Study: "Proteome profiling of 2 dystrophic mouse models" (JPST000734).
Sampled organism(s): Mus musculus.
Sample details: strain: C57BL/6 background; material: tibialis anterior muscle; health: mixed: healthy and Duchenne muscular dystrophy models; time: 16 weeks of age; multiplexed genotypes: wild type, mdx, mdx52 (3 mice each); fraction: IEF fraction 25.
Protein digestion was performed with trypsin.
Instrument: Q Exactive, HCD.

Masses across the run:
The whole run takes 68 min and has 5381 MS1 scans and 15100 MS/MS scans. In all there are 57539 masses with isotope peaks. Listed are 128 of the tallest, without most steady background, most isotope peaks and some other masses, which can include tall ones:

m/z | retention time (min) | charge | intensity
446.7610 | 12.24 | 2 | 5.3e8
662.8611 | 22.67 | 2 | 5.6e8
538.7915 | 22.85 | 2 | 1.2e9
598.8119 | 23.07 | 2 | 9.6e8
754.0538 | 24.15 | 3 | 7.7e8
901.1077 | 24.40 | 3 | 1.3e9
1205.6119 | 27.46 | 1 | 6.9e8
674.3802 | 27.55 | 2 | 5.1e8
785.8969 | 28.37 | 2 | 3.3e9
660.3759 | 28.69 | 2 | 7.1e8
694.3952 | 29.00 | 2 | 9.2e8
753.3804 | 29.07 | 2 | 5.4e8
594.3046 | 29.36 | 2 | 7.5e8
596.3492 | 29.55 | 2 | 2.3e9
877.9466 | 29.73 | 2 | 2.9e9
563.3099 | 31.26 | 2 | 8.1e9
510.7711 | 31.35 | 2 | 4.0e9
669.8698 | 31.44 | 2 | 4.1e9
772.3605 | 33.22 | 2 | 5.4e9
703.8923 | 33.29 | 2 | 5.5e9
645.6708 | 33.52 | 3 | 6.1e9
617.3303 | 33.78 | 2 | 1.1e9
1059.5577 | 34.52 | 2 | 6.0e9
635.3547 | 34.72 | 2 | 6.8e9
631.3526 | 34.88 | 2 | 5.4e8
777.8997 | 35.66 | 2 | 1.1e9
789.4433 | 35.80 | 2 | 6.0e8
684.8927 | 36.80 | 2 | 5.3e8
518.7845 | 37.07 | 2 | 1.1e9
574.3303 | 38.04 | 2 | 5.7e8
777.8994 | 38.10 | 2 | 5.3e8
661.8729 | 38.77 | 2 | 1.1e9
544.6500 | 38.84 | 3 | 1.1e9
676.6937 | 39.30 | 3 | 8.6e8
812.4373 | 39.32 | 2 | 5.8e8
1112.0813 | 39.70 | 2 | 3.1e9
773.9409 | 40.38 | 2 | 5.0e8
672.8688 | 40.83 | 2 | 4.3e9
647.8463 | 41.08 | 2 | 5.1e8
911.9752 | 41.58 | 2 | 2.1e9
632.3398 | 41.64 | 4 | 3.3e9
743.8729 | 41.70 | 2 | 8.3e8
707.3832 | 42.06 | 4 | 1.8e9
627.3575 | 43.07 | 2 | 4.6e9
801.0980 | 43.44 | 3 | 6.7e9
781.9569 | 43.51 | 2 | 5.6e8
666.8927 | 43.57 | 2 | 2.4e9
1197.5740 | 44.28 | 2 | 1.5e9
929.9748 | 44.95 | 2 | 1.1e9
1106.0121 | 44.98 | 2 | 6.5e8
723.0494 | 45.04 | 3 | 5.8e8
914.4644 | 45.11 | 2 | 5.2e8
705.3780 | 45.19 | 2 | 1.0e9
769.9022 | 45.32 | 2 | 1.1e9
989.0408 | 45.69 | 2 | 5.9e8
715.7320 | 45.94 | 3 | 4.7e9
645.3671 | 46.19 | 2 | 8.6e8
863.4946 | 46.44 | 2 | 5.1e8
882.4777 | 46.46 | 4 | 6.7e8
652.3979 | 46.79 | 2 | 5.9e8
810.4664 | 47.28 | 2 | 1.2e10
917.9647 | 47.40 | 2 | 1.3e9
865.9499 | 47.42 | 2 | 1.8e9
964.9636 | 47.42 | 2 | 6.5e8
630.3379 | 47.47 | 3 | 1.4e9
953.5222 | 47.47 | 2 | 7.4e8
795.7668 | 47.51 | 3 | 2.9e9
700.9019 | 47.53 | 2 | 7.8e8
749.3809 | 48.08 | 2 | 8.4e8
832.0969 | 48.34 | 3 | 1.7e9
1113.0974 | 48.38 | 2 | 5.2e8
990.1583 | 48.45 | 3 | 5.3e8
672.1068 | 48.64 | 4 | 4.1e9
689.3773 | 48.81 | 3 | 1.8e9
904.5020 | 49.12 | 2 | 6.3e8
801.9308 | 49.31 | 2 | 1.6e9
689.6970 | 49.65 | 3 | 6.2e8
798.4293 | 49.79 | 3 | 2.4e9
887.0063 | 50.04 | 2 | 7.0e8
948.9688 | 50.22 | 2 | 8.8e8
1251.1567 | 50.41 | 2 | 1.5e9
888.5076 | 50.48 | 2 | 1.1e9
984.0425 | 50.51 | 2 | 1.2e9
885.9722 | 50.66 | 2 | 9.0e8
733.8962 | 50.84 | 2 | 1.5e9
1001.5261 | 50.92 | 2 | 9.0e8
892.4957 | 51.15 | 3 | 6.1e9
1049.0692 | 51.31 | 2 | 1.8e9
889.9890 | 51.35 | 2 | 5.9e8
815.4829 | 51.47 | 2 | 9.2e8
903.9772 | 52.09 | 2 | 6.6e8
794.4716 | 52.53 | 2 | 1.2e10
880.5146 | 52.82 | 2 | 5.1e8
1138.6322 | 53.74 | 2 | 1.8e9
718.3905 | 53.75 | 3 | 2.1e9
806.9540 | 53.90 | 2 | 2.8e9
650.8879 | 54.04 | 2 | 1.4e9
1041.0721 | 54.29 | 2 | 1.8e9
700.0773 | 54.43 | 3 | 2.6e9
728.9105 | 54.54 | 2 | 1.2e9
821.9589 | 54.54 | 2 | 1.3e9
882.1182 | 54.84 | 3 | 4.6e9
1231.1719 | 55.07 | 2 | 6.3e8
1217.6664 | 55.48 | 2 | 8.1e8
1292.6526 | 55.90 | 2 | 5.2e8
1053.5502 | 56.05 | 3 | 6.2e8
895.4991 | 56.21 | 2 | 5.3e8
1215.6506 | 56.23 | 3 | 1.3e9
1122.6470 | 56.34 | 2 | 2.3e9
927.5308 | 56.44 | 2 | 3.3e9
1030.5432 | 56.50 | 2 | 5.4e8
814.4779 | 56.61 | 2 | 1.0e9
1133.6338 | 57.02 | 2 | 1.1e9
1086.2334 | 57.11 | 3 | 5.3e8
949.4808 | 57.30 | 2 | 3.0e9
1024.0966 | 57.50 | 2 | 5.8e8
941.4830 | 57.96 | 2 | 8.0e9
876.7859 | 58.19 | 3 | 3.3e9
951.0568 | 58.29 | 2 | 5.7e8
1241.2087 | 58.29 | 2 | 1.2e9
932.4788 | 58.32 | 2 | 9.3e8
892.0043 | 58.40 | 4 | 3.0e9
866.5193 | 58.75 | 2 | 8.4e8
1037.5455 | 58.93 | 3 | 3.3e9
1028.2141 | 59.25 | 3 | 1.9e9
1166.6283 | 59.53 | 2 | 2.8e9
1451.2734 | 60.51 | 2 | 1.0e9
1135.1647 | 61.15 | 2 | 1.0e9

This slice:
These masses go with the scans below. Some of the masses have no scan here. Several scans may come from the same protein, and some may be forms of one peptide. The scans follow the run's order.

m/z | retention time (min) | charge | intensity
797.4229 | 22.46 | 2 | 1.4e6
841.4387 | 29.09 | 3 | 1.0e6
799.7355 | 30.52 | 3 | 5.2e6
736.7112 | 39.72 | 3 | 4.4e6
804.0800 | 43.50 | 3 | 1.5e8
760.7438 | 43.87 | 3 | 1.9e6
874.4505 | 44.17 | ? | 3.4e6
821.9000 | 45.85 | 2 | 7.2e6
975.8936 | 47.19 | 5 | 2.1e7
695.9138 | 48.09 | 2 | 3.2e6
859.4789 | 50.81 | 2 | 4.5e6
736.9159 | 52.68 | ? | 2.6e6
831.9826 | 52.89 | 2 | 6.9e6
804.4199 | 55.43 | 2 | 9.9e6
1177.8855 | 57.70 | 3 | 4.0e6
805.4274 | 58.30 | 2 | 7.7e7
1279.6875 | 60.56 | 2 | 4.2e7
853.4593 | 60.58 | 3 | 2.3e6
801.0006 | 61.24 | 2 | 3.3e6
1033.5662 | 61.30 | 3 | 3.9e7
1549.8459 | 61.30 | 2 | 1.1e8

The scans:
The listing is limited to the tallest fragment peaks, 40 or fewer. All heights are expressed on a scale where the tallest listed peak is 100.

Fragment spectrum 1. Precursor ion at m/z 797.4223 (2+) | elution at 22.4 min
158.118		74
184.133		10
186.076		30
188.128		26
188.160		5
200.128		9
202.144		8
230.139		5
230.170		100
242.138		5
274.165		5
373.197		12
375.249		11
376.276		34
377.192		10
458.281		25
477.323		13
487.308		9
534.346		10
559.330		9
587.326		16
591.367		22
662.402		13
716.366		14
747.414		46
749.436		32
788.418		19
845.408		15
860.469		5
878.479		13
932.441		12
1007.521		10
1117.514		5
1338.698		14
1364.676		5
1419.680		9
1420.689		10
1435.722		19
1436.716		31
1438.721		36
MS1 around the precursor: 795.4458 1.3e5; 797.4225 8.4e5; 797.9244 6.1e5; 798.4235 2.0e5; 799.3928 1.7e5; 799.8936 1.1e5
Marked peaks: 376.276 = y1 | 477.323 = y2 | 534.346 = y3 | 591.367 = y4 | 662.402 = y5 | 749.436 = y6 | 878.479 = y7 | 1007.521 = y8 | 458.281 = b1 | 587.326 = b2 | 716.366 = b3 | 845.408 = b4 | 932.441 = b5 | 1117.514 = b8 | 860.469 = y7-H2O | 559.330 = a2 | 788.418 = parent-H2O 2+ | 230.170 = cleaved tag
Peptide: [+229.1629]-K[+100.0160]EEESAGGTK[+229.1629], probability 90%

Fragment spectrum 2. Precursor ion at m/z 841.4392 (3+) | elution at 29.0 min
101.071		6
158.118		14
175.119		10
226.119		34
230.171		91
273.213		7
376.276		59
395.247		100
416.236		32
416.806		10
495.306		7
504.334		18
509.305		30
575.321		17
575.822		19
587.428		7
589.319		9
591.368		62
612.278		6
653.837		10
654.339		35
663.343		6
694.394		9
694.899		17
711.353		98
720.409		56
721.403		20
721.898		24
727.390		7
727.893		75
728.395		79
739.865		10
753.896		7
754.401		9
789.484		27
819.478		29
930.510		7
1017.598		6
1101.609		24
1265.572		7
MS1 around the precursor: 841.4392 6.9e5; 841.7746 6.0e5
Marked peaks: 376.276 = y1 | 504.334 = y2 | 591.368 = y3 | 720.409 = y4 | 819.478 = y5 | 1101.609 = y8 | 587.428 = b1 | 789.484 = b3 | 395.247 = b3 2+ | 1017.598 = b5 | 509.305 = b5 2+ | 589.319 = b6 2+ | 653.837 = b7 2+ | 711.353 = b8 2+ | 739.865 = b9 2+ | 930.510 = y6-NH3 | 226.119 = internal PQ | 101.071 = immonium Q | 230.171 = cleaved tag
Peptide: [+229.1629]-K[+229.1629]SDVEC[+57.0215]EN[+0.9840]GPQVESQK[+229.1629], probability 98%

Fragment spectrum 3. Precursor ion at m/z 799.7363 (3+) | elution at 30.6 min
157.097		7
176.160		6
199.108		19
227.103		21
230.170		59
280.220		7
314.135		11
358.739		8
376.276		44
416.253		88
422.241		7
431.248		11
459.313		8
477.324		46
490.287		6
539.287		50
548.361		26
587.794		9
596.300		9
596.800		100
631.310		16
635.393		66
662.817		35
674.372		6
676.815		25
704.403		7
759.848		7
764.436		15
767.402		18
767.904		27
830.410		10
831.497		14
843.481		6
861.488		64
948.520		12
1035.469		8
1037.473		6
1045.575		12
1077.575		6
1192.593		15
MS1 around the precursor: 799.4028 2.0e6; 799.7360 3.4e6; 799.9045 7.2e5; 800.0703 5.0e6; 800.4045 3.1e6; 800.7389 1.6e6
Marked peaks: 376.276 = y1 | 477.324 = y2 | 548.361 = y3 | 635.393 = y4 | 764.436 = y5 | 861.488 = y6 | 431.248 = y6 2+ | 948.520 = y7 | 1045.575 = y8 | 358.739 = b2 2+ | 831.497 = b3 | 416.253 = b3 2+ | 1077.575 = b5 | 539.287 = b5 2+ | 1192.593 = b6 | 596.800 = b6 2+ | 676.815 = b7 2+ | 459.313 = y2-H2O | 843.481 = y6-H2O | 422.241 = y6-H2O 2+ | 587.794 = b6-H2O 2+ | 759.848 = b9-H2O 2+ | 199.108 = internal PE-CO | 227.103 = internal PE | 314.135 = internal SPE | 230.170 = cleaved tag
Peptide: [+229.1629]-K[+229.1629]EDMDDC[+57.0215]PSPESATK[+229.1629], probability 99%

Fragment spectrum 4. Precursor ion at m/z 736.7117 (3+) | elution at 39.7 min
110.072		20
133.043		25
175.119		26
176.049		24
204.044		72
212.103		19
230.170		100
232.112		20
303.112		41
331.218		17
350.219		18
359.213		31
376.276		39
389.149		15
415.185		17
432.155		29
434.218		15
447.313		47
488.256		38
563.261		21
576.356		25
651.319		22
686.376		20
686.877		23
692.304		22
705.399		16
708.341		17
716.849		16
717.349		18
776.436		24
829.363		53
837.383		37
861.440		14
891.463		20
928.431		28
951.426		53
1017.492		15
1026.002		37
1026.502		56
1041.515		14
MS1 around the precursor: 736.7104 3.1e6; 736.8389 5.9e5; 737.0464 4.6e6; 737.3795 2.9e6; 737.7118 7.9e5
Marked peaks: 376.276 = y1 | 447.313 = y2 | 576.356 = y3 | 705.399 = y4 | 776.436 = y5 | 891.463 = y6 | 686.376 = y10 2+ | 359.213 = b1 | 488.256 = b2 | 651.319 = b3 | 708.341 = b4 | 837.383 = b5 | 951.426 = b6 | 716.849 = b10 2+ | 331.218 = a1 | 230.170 = cleaved tag | 686.877 = y10 2+ isotope | 717.349 = b10 2+ isotope
Peptide: [+229.1629]-EEYGENPLRDAEEAK[+229.1629], probability 99%

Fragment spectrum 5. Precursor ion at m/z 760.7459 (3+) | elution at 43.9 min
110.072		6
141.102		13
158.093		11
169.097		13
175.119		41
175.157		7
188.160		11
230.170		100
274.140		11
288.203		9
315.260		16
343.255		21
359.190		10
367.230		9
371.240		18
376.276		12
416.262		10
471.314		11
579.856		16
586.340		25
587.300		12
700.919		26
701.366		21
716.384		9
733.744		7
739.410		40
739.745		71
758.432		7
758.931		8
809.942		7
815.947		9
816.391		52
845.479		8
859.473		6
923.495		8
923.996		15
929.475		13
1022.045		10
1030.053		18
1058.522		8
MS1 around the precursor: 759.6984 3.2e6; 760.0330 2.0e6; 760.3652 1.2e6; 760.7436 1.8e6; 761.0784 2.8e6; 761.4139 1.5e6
Marked peaks: 175.119 = y1 | 288.203 = y2 | 343.255 = b1 | 471.314 = b2 | 586.340 = b3 | 701.366 = b4 | 816.391 = b5 | 929.475 = b6 | 1058.522 = b7 | 923.495 = b12 2+ | 158.093 = y1-NH3 | 371.240 = y3-CH4SO | 315.260 = a1 | 739.410 = parent-CH4SO 3+ | 230.170 = cleaved tag | 739.745 = parent-CH4SO 3+ isotope | 923.996 = b12 2+ isotope
Peptide: [+229.1629]-LQDDDIETTK[+229.1629]VEM[+15.9949]LR, probability 99%

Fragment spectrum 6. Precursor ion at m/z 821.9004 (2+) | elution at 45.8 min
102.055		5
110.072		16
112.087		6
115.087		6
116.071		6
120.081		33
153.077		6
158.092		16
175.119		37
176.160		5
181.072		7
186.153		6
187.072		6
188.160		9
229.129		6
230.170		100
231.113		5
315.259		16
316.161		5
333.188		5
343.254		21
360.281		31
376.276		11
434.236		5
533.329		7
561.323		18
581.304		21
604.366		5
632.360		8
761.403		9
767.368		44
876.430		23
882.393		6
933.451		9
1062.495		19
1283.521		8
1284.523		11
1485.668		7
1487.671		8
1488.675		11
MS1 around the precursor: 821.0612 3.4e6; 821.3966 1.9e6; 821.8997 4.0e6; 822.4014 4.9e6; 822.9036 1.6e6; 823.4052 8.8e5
Marked peaks: 175.119 = y1 | 333.188 = y3 | 434.236 = y4 | 581.304 = y5 | 767.368 = y7 | 882.393 = y8 | 343.254 = b1 | 561.323 = b2 | 632.360 = b3 | 761.403 = b4 | 876.430 = b5 | 933.451 = b6 | 1062.495 = b7 | 158.092 = y1-NH3 | 229.129 = y2-NH3 | 316.161 = y3-NH3 | 1283.521 = y11-NH3 | 315.259 = a1 | 533.329 = a2 | 604.366 = a3 | 187.072 = internal GE | 102.055 = immonium E | 112.087 = immonium R-NH3 | 120.081 = immonium F | 230.170 = cleaved tag | 1284.523 = y11-NH3 isotope
Peptide: [+229.1629]-LW[+31.9898]AEDGEFTSAR, probability 90%

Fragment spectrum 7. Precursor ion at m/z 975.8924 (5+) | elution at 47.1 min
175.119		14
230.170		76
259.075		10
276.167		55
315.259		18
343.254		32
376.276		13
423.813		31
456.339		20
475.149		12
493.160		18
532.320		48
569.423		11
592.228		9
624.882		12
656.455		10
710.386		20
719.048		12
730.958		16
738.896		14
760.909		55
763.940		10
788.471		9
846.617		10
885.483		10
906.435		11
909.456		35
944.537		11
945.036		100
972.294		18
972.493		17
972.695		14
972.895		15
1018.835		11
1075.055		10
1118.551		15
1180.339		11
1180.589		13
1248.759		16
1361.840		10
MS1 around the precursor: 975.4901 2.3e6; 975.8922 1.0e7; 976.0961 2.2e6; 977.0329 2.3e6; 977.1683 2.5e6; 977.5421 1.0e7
Marked peaks: no assignments
Peptide: not identified

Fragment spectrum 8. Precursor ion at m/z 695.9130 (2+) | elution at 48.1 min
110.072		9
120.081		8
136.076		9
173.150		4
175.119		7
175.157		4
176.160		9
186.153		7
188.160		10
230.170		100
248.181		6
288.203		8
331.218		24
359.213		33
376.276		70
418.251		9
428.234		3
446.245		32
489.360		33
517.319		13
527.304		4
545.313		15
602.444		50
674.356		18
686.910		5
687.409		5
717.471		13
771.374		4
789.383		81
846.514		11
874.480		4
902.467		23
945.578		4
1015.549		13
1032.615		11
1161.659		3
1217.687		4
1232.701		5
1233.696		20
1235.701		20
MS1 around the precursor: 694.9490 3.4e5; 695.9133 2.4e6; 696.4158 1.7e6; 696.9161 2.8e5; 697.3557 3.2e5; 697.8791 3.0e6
Marked peaks: 376.276 = y1 | 489.360 = y2 | 602.444 = y3 | 717.471 = y4 | 846.514 = y5 | 945.578 = y6 | 1032.615 = y7 | 359.213 = b1 | 446.245 = b2 | 545.313 = b3 | 674.356 = b4 | 789.383 = b5 | 902.467 = b6 | 1015.549 = b7 | 428.234 = b2-H2O | 527.304 = b3-H2O | 771.374 = b5-H2O | 331.218 = a1 | 418.251 = a2 | 517.319 = a3 | 686.910 = parent-H2O 2+ | 230.170 = cleaved tag | 687.409 = parent-H2O 2+ isotope
Peptide: [+229.1629]-Q[+0.9840]SVEDILK[+229.1629], probability 99%

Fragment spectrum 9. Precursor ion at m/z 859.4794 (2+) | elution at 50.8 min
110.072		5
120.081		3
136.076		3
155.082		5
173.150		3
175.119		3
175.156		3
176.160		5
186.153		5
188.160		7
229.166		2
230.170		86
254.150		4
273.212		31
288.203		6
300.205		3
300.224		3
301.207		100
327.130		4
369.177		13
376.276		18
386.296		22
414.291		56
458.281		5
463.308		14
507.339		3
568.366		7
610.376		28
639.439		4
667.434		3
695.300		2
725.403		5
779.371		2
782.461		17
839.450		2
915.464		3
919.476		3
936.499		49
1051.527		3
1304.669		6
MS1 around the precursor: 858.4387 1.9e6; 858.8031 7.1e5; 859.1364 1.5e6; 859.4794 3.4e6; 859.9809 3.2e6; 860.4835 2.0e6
Marked peaks: 376.276 = y1 | 463.308 = y2 | 610.376 = y3 | 725.403 = y4 | 839.450 = y5 | 936.499 = y6 | 1051.527 = y7 | 1304.669 = y10 | 301.207 = b1 | 414.291 = b2 | 568.366 = b4 | 667.434 = b5 | 782.461 = b6 | 919.476 = y6-NH3 | 273.212 = a1 | 386.296 = a2 | 639.439 = a5 | 155.082 = internal PG | 254.150 = internal PGV | 327.130 = internal DPN | 369.177 = internal PGVD | 120.081 = immonium F | 230.170 = cleaved tag
Peptide: [+229.1629]-ALPGVDPNDFSK[+229.1629], probability 99%

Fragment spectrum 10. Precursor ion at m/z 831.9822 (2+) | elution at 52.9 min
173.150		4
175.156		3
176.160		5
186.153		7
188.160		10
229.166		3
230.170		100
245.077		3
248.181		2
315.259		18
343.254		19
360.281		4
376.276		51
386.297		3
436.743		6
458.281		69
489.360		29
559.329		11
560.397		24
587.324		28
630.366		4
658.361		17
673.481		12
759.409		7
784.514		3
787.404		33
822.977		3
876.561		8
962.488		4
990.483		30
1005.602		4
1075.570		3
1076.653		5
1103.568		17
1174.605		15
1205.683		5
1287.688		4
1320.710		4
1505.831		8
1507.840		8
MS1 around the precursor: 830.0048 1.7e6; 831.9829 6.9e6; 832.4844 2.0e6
Marked peaks: 376.276 = y1 | 560.397 = y3 | 1005.602 = y6 | 1076.653 = y7 | 1205.683 = y8 | 1320.710 = y9 | 343.254 = b1 | 458.281 = b2 | 587.324 = b3 | 658.361 = b4 | 1103.568 = b7 | 1287.688 = b9 | 315.259 = a1 | 559.329 = a3 | 630.366 = a4 | 1075.570 = a7 | 822.977 = parent-H2O 2+ | 245.077 = internal DE | 230.170 = cleaved tag
Peptide: [+229.1629]-LDEAR[+14.0157]QM[+15.9949]LAK[+229.1629], probability 70%; [+229.1629]-LDEAR[+14.0157]QM[+15.9949]ALK[+229.1629], probability 15%
These differ by one swap of neighbours.

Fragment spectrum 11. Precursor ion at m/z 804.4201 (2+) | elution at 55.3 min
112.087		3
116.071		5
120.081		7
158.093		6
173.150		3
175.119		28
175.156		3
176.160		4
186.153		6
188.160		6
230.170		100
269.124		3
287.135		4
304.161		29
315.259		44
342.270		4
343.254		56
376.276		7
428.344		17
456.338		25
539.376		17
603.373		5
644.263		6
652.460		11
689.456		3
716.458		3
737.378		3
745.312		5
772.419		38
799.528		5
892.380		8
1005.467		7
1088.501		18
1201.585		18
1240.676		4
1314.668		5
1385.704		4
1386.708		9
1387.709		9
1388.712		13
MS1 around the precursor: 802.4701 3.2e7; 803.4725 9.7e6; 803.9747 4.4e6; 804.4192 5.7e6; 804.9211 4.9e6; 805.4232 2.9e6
Marked peaks: 175.119 = y1 | 304.161 = y2 | 644.263 = y6 | 745.312 = y7 | 892.380 = y8 | 1005.467 = y9 | 343.254 = b1 | 456.338 = b2 | 603.373 = b3 | 716.458 = b4 | 158.093 = y1-NH3 | 287.135 = y2-NH3 | 1088.501 = y10-CH4SO | 1201.585 = y11-CH4SO | 539.376 = b3-CH4SO | 652.460 = b4-CH4SO | 799.528 = b5-CH4SO | 1240.676 = b10-CH4SO | 315.259 = a1 | 428.344 = a2 | 772.419 = parent-CH4SO 2+ | 112.087 = immonium R-NH3 | 120.081 = immonium F | 230.170 = cleaved tag
Peptide: [+229.1629]-IIM[+15.9949]LFTD[-18.0106]GGEER, probability 75%; [+229.1629]-IIM[+15.9949]LFTDGGE[-18.0106]ER, probability 5%
Same sequence; the site is what is uncertain.

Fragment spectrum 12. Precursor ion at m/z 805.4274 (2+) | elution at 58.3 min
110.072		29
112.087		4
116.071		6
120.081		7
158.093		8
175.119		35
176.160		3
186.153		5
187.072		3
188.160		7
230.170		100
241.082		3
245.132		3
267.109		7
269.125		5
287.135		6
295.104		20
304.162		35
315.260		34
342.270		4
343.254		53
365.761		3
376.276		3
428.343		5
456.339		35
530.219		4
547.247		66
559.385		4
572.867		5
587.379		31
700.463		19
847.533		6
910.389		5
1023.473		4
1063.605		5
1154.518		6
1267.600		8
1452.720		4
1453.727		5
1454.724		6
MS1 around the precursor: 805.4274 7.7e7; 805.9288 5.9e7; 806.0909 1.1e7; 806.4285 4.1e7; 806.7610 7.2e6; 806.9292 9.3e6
Marked peaks: 175.119 = y1 | 304.162 = y2 | 547.247 = y5 | 910.389 = y8 | 1023.473 = y9 | 1154.518 = y10 | 1267.600 = y11 | 343.254 = b1 | 456.339 = b2 | 587.379 = b3 | 700.463 = b4 | 847.533 = b5 | 1063.605 = b7 | 158.093 = y1-NH3 | 287.135 = y2-NH3 | 530.219 = y5-NH3 | 315.260 = a1 | 428.343 = a2 | 559.385 = a3 | 187.072 = internal GE | 245.132 = internal IM | 112.087 = immonium R-NH3 | 120.081 = immonium F | 230.170 = cleaved tag
Peptide: [+229.1629]-IIMLFTDGGEER, probability 99%

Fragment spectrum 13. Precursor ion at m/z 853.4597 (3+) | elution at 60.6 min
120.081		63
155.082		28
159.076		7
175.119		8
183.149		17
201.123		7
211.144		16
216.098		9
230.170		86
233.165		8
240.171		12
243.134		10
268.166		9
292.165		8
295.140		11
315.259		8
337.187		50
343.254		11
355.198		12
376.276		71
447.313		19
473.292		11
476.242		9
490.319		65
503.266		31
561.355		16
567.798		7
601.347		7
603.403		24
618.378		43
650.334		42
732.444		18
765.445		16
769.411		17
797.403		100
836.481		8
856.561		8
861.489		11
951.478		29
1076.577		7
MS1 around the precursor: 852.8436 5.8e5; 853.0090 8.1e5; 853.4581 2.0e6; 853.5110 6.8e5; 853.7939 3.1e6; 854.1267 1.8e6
Marked peaks: 376.276 = y1 | 490.319 = y2 | 603.403 = y3 | 732.444 = y4 | 861.489 = y5 | 1076.577 = y7 | 503.266 = b3 | 650.334 = b4 | 797.403 = b5 | 951.478 = b7 | 473.292 = y2-NH3 | 769.411 = a5 | 155.082 = internal PG | 159.076 = internal SA | 201.123 = internal LS | 216.098 = internal SQ | 243.134 = internal EI | 268.166 = internal PGL | 355.198 = internal PGLS | 120.081 = immonium F | 230.170 = cleaved tag
Peptide: [+229.1629]-SADFFPGLSAFLSQEEINK[+229.1629], probability 99%

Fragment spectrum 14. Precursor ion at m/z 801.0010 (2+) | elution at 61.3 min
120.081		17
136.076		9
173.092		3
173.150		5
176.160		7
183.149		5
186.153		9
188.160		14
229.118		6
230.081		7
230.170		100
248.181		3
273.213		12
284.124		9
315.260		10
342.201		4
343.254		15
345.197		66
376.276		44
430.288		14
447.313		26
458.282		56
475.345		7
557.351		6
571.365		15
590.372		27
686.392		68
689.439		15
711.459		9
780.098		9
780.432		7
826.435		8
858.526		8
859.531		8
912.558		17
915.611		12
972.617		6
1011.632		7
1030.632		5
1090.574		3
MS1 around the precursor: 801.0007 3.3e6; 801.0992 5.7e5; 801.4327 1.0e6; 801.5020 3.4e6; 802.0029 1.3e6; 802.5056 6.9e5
Marked peaks: 376.276 = y1 | 447.313 = y2 | 590.372 = y3 | 689.439 = y4 | 915.611 = y6 | 1030.632 = y7 | 345.197 = b1 | 458.282 = b2 | 571.365 = b3 | 686.392 = b4 | 912.558 = b6 | 1011.632 = b7 | 430.288 = a2 | 229.118 = internal LD | 342.201 = internal LLD | 230.170 = cleaved tag
Peptide: [+229.1629]-DLLDLLVE[+14.0157]AK[+229.1629], probability 90%

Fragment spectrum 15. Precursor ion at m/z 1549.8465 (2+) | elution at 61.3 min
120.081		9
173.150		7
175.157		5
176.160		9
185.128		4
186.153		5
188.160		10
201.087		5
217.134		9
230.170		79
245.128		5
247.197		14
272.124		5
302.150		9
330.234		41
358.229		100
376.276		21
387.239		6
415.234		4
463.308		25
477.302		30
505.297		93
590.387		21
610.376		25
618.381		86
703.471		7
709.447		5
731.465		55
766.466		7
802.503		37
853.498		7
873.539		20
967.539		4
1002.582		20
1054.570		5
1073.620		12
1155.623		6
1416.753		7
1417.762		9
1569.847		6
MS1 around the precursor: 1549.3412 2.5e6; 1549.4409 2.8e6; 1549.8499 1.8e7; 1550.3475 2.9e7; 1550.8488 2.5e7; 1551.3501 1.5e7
Marked peaks: 376.276 = y1 | 463.308 = y2 | 610.376 = y3 | 709.447 = y4 | 766.466 = y5 | 853.498 = y6 | 967.539 = y7 | 1054.570 = y8 | 1155.623 = y9 | 1569.847 = y13 | 358.229 = b1 | 505.297 = b2 | 618.381 = b3 | 731.465 = b4 | 802.503 = b5 | 873.539 = b6 | 1002.582 = b7 | 1073.620 = b8 | 1416.753 = b11 | 330.234 = a1 | 477.302 = a2 | 590.387 = a3 | 703.471 = a4 | 185.128 = internal LA | 201.087 = internal AE | 217.134 = internal PF-CO | 245.128 = internal PF | 272.124 = internal AAE | 302.150 = internal PFG | 415.234 = internal IPFG | 120.081 = immonium F | 230.170 = cleaved tag | 1417.762 = b11 isotope
Peptide: [+229.1629]-QFLLAAEAIDDIPFGITSNSGVFSK[+229.1629], probability 99%

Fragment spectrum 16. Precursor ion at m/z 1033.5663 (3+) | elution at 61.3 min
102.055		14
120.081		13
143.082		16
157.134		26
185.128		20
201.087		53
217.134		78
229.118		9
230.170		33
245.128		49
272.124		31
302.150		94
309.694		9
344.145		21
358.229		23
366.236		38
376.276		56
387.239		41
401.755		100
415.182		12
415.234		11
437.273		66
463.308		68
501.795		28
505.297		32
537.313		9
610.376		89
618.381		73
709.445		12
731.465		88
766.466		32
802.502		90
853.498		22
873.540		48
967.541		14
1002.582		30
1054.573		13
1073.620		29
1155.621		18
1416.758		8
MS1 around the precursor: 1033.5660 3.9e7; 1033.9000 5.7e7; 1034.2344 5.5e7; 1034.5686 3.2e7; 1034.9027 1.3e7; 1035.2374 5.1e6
Same neutral mass as scan 15, in a different charge state and at about the same time. The peaks in common include that scan's y2, y3, y4, y5, y6, y7, y8 and y9.
Marked peaks: 376.276 = y1 | 463.308 = y2 | 610.376 = y3 | 709.445 = y4 | 766.466 = y5 | 853.498 = y6 | 967.541 = y7 | 1054.573 = y8 | 1155.621 = y9 | 358.229 = b1 | 505.297 = b2 | 618.381 = b3 | 731.465 = b4 | 802.502 = b5 | 873.540 = b6 | 1002.582 = b7 | 1073.620 = b8 | 1416.758 = b11 | 143.082 = internal AA | 157.134 = internal LA-CO | 185.128 = internal LA | 201.087 = internal AE | 217.134 = internal PF-CO | 229.118 = internal ID | 245.128 = internal PF | 272.124 = internal AAE | 302.150 = internal PFG | 344.145 = internal IDD | 415.182 = internal AIDD | 415.234 = internal IPFG | 102.055 = immonium E | 120.081 = immonium F | 230.170 = cleaved tag
Peptide: [+229.1629]-QFLLAAEAIDDIPFGITSNSGVFSK[+229.1629], probability 99%

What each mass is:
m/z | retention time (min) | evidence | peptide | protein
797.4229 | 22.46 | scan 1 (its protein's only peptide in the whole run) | [+229.1629]-K[+100.0160]EEESAGGTK[+229.1629] | Ube2m (rests on one peptide)
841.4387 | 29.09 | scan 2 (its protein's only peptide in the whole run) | [+229.1629]-K[+229.1629]SDVEC[+57.0215]EN[+0.9840]GPQVESQK[+229.1629] | Skt (rests on one peptide)
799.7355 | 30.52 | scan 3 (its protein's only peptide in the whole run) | [+229.1629]-K[+229.1629]EDMDDC[+57.0215]PSPESATK[+229.1629] | Tacc2 (rests on one peptide)
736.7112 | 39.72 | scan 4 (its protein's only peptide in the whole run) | [+229.1629]-EEYGENPLRDAEEAK[+229.1629] | Dusp22 (rests on one peptide)
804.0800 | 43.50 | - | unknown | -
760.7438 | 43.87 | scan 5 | [+229.1629]-LQDDDIETTK[+229.1629]VEM[+15.9949]LR | Nup85
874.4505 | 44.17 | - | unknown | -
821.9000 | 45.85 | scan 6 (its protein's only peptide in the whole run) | [+229.1629]-LW[+31.9898]AEDGEFTSAR | Pakap (rests on one peptide)
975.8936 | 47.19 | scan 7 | unknown | -
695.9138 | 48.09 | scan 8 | [+229.1629]-Q[+0.9840]SVEDILK[+229.1629] | Pgm1
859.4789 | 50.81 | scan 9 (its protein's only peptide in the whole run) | [+229.1629]-ALPGVDPNDFSK[+229.1629] | Psme4 (rests on one peptide)
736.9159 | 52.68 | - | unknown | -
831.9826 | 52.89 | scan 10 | [+229.1629]-LDEAR[+14.0157]QM[+15.9949]LAK[+229.1629] (uncertain) | Nup85, if the peptide is right
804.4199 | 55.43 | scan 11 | [+229.1629]-IIM[+15.9949]LFTD[-18.0106]GGEER (site uncertain) | Cacna2d1
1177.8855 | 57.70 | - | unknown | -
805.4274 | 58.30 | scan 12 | [+229.1629]-IIMLFTDGGEER | Cacna2d1
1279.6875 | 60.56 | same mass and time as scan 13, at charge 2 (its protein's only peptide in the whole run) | [+229.1629]-SADFFPGLSAFLSQEEINK[+229.1629] | Palld (rests on one peptide)
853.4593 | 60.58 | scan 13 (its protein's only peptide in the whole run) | [+229.1629]-SADFFPGLSAFLSQEEINK[+229.1629] | Palld (rests on one peptide)
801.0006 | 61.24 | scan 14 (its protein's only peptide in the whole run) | [+229.1629]-DLLDLLVE[+14.0157]AK[+229.1629] | Ddx3y (or a close relative) (rests on one peptide)
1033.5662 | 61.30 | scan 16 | [+229.1629]-QFLLAAEAIDDIPFGITSNSGVFSK[+229.1629] | P4hb
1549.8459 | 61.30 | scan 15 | [+229.1629]-QFLLAAEAIDDIPFGITSNSGVFSK[+229.1629] | P4hb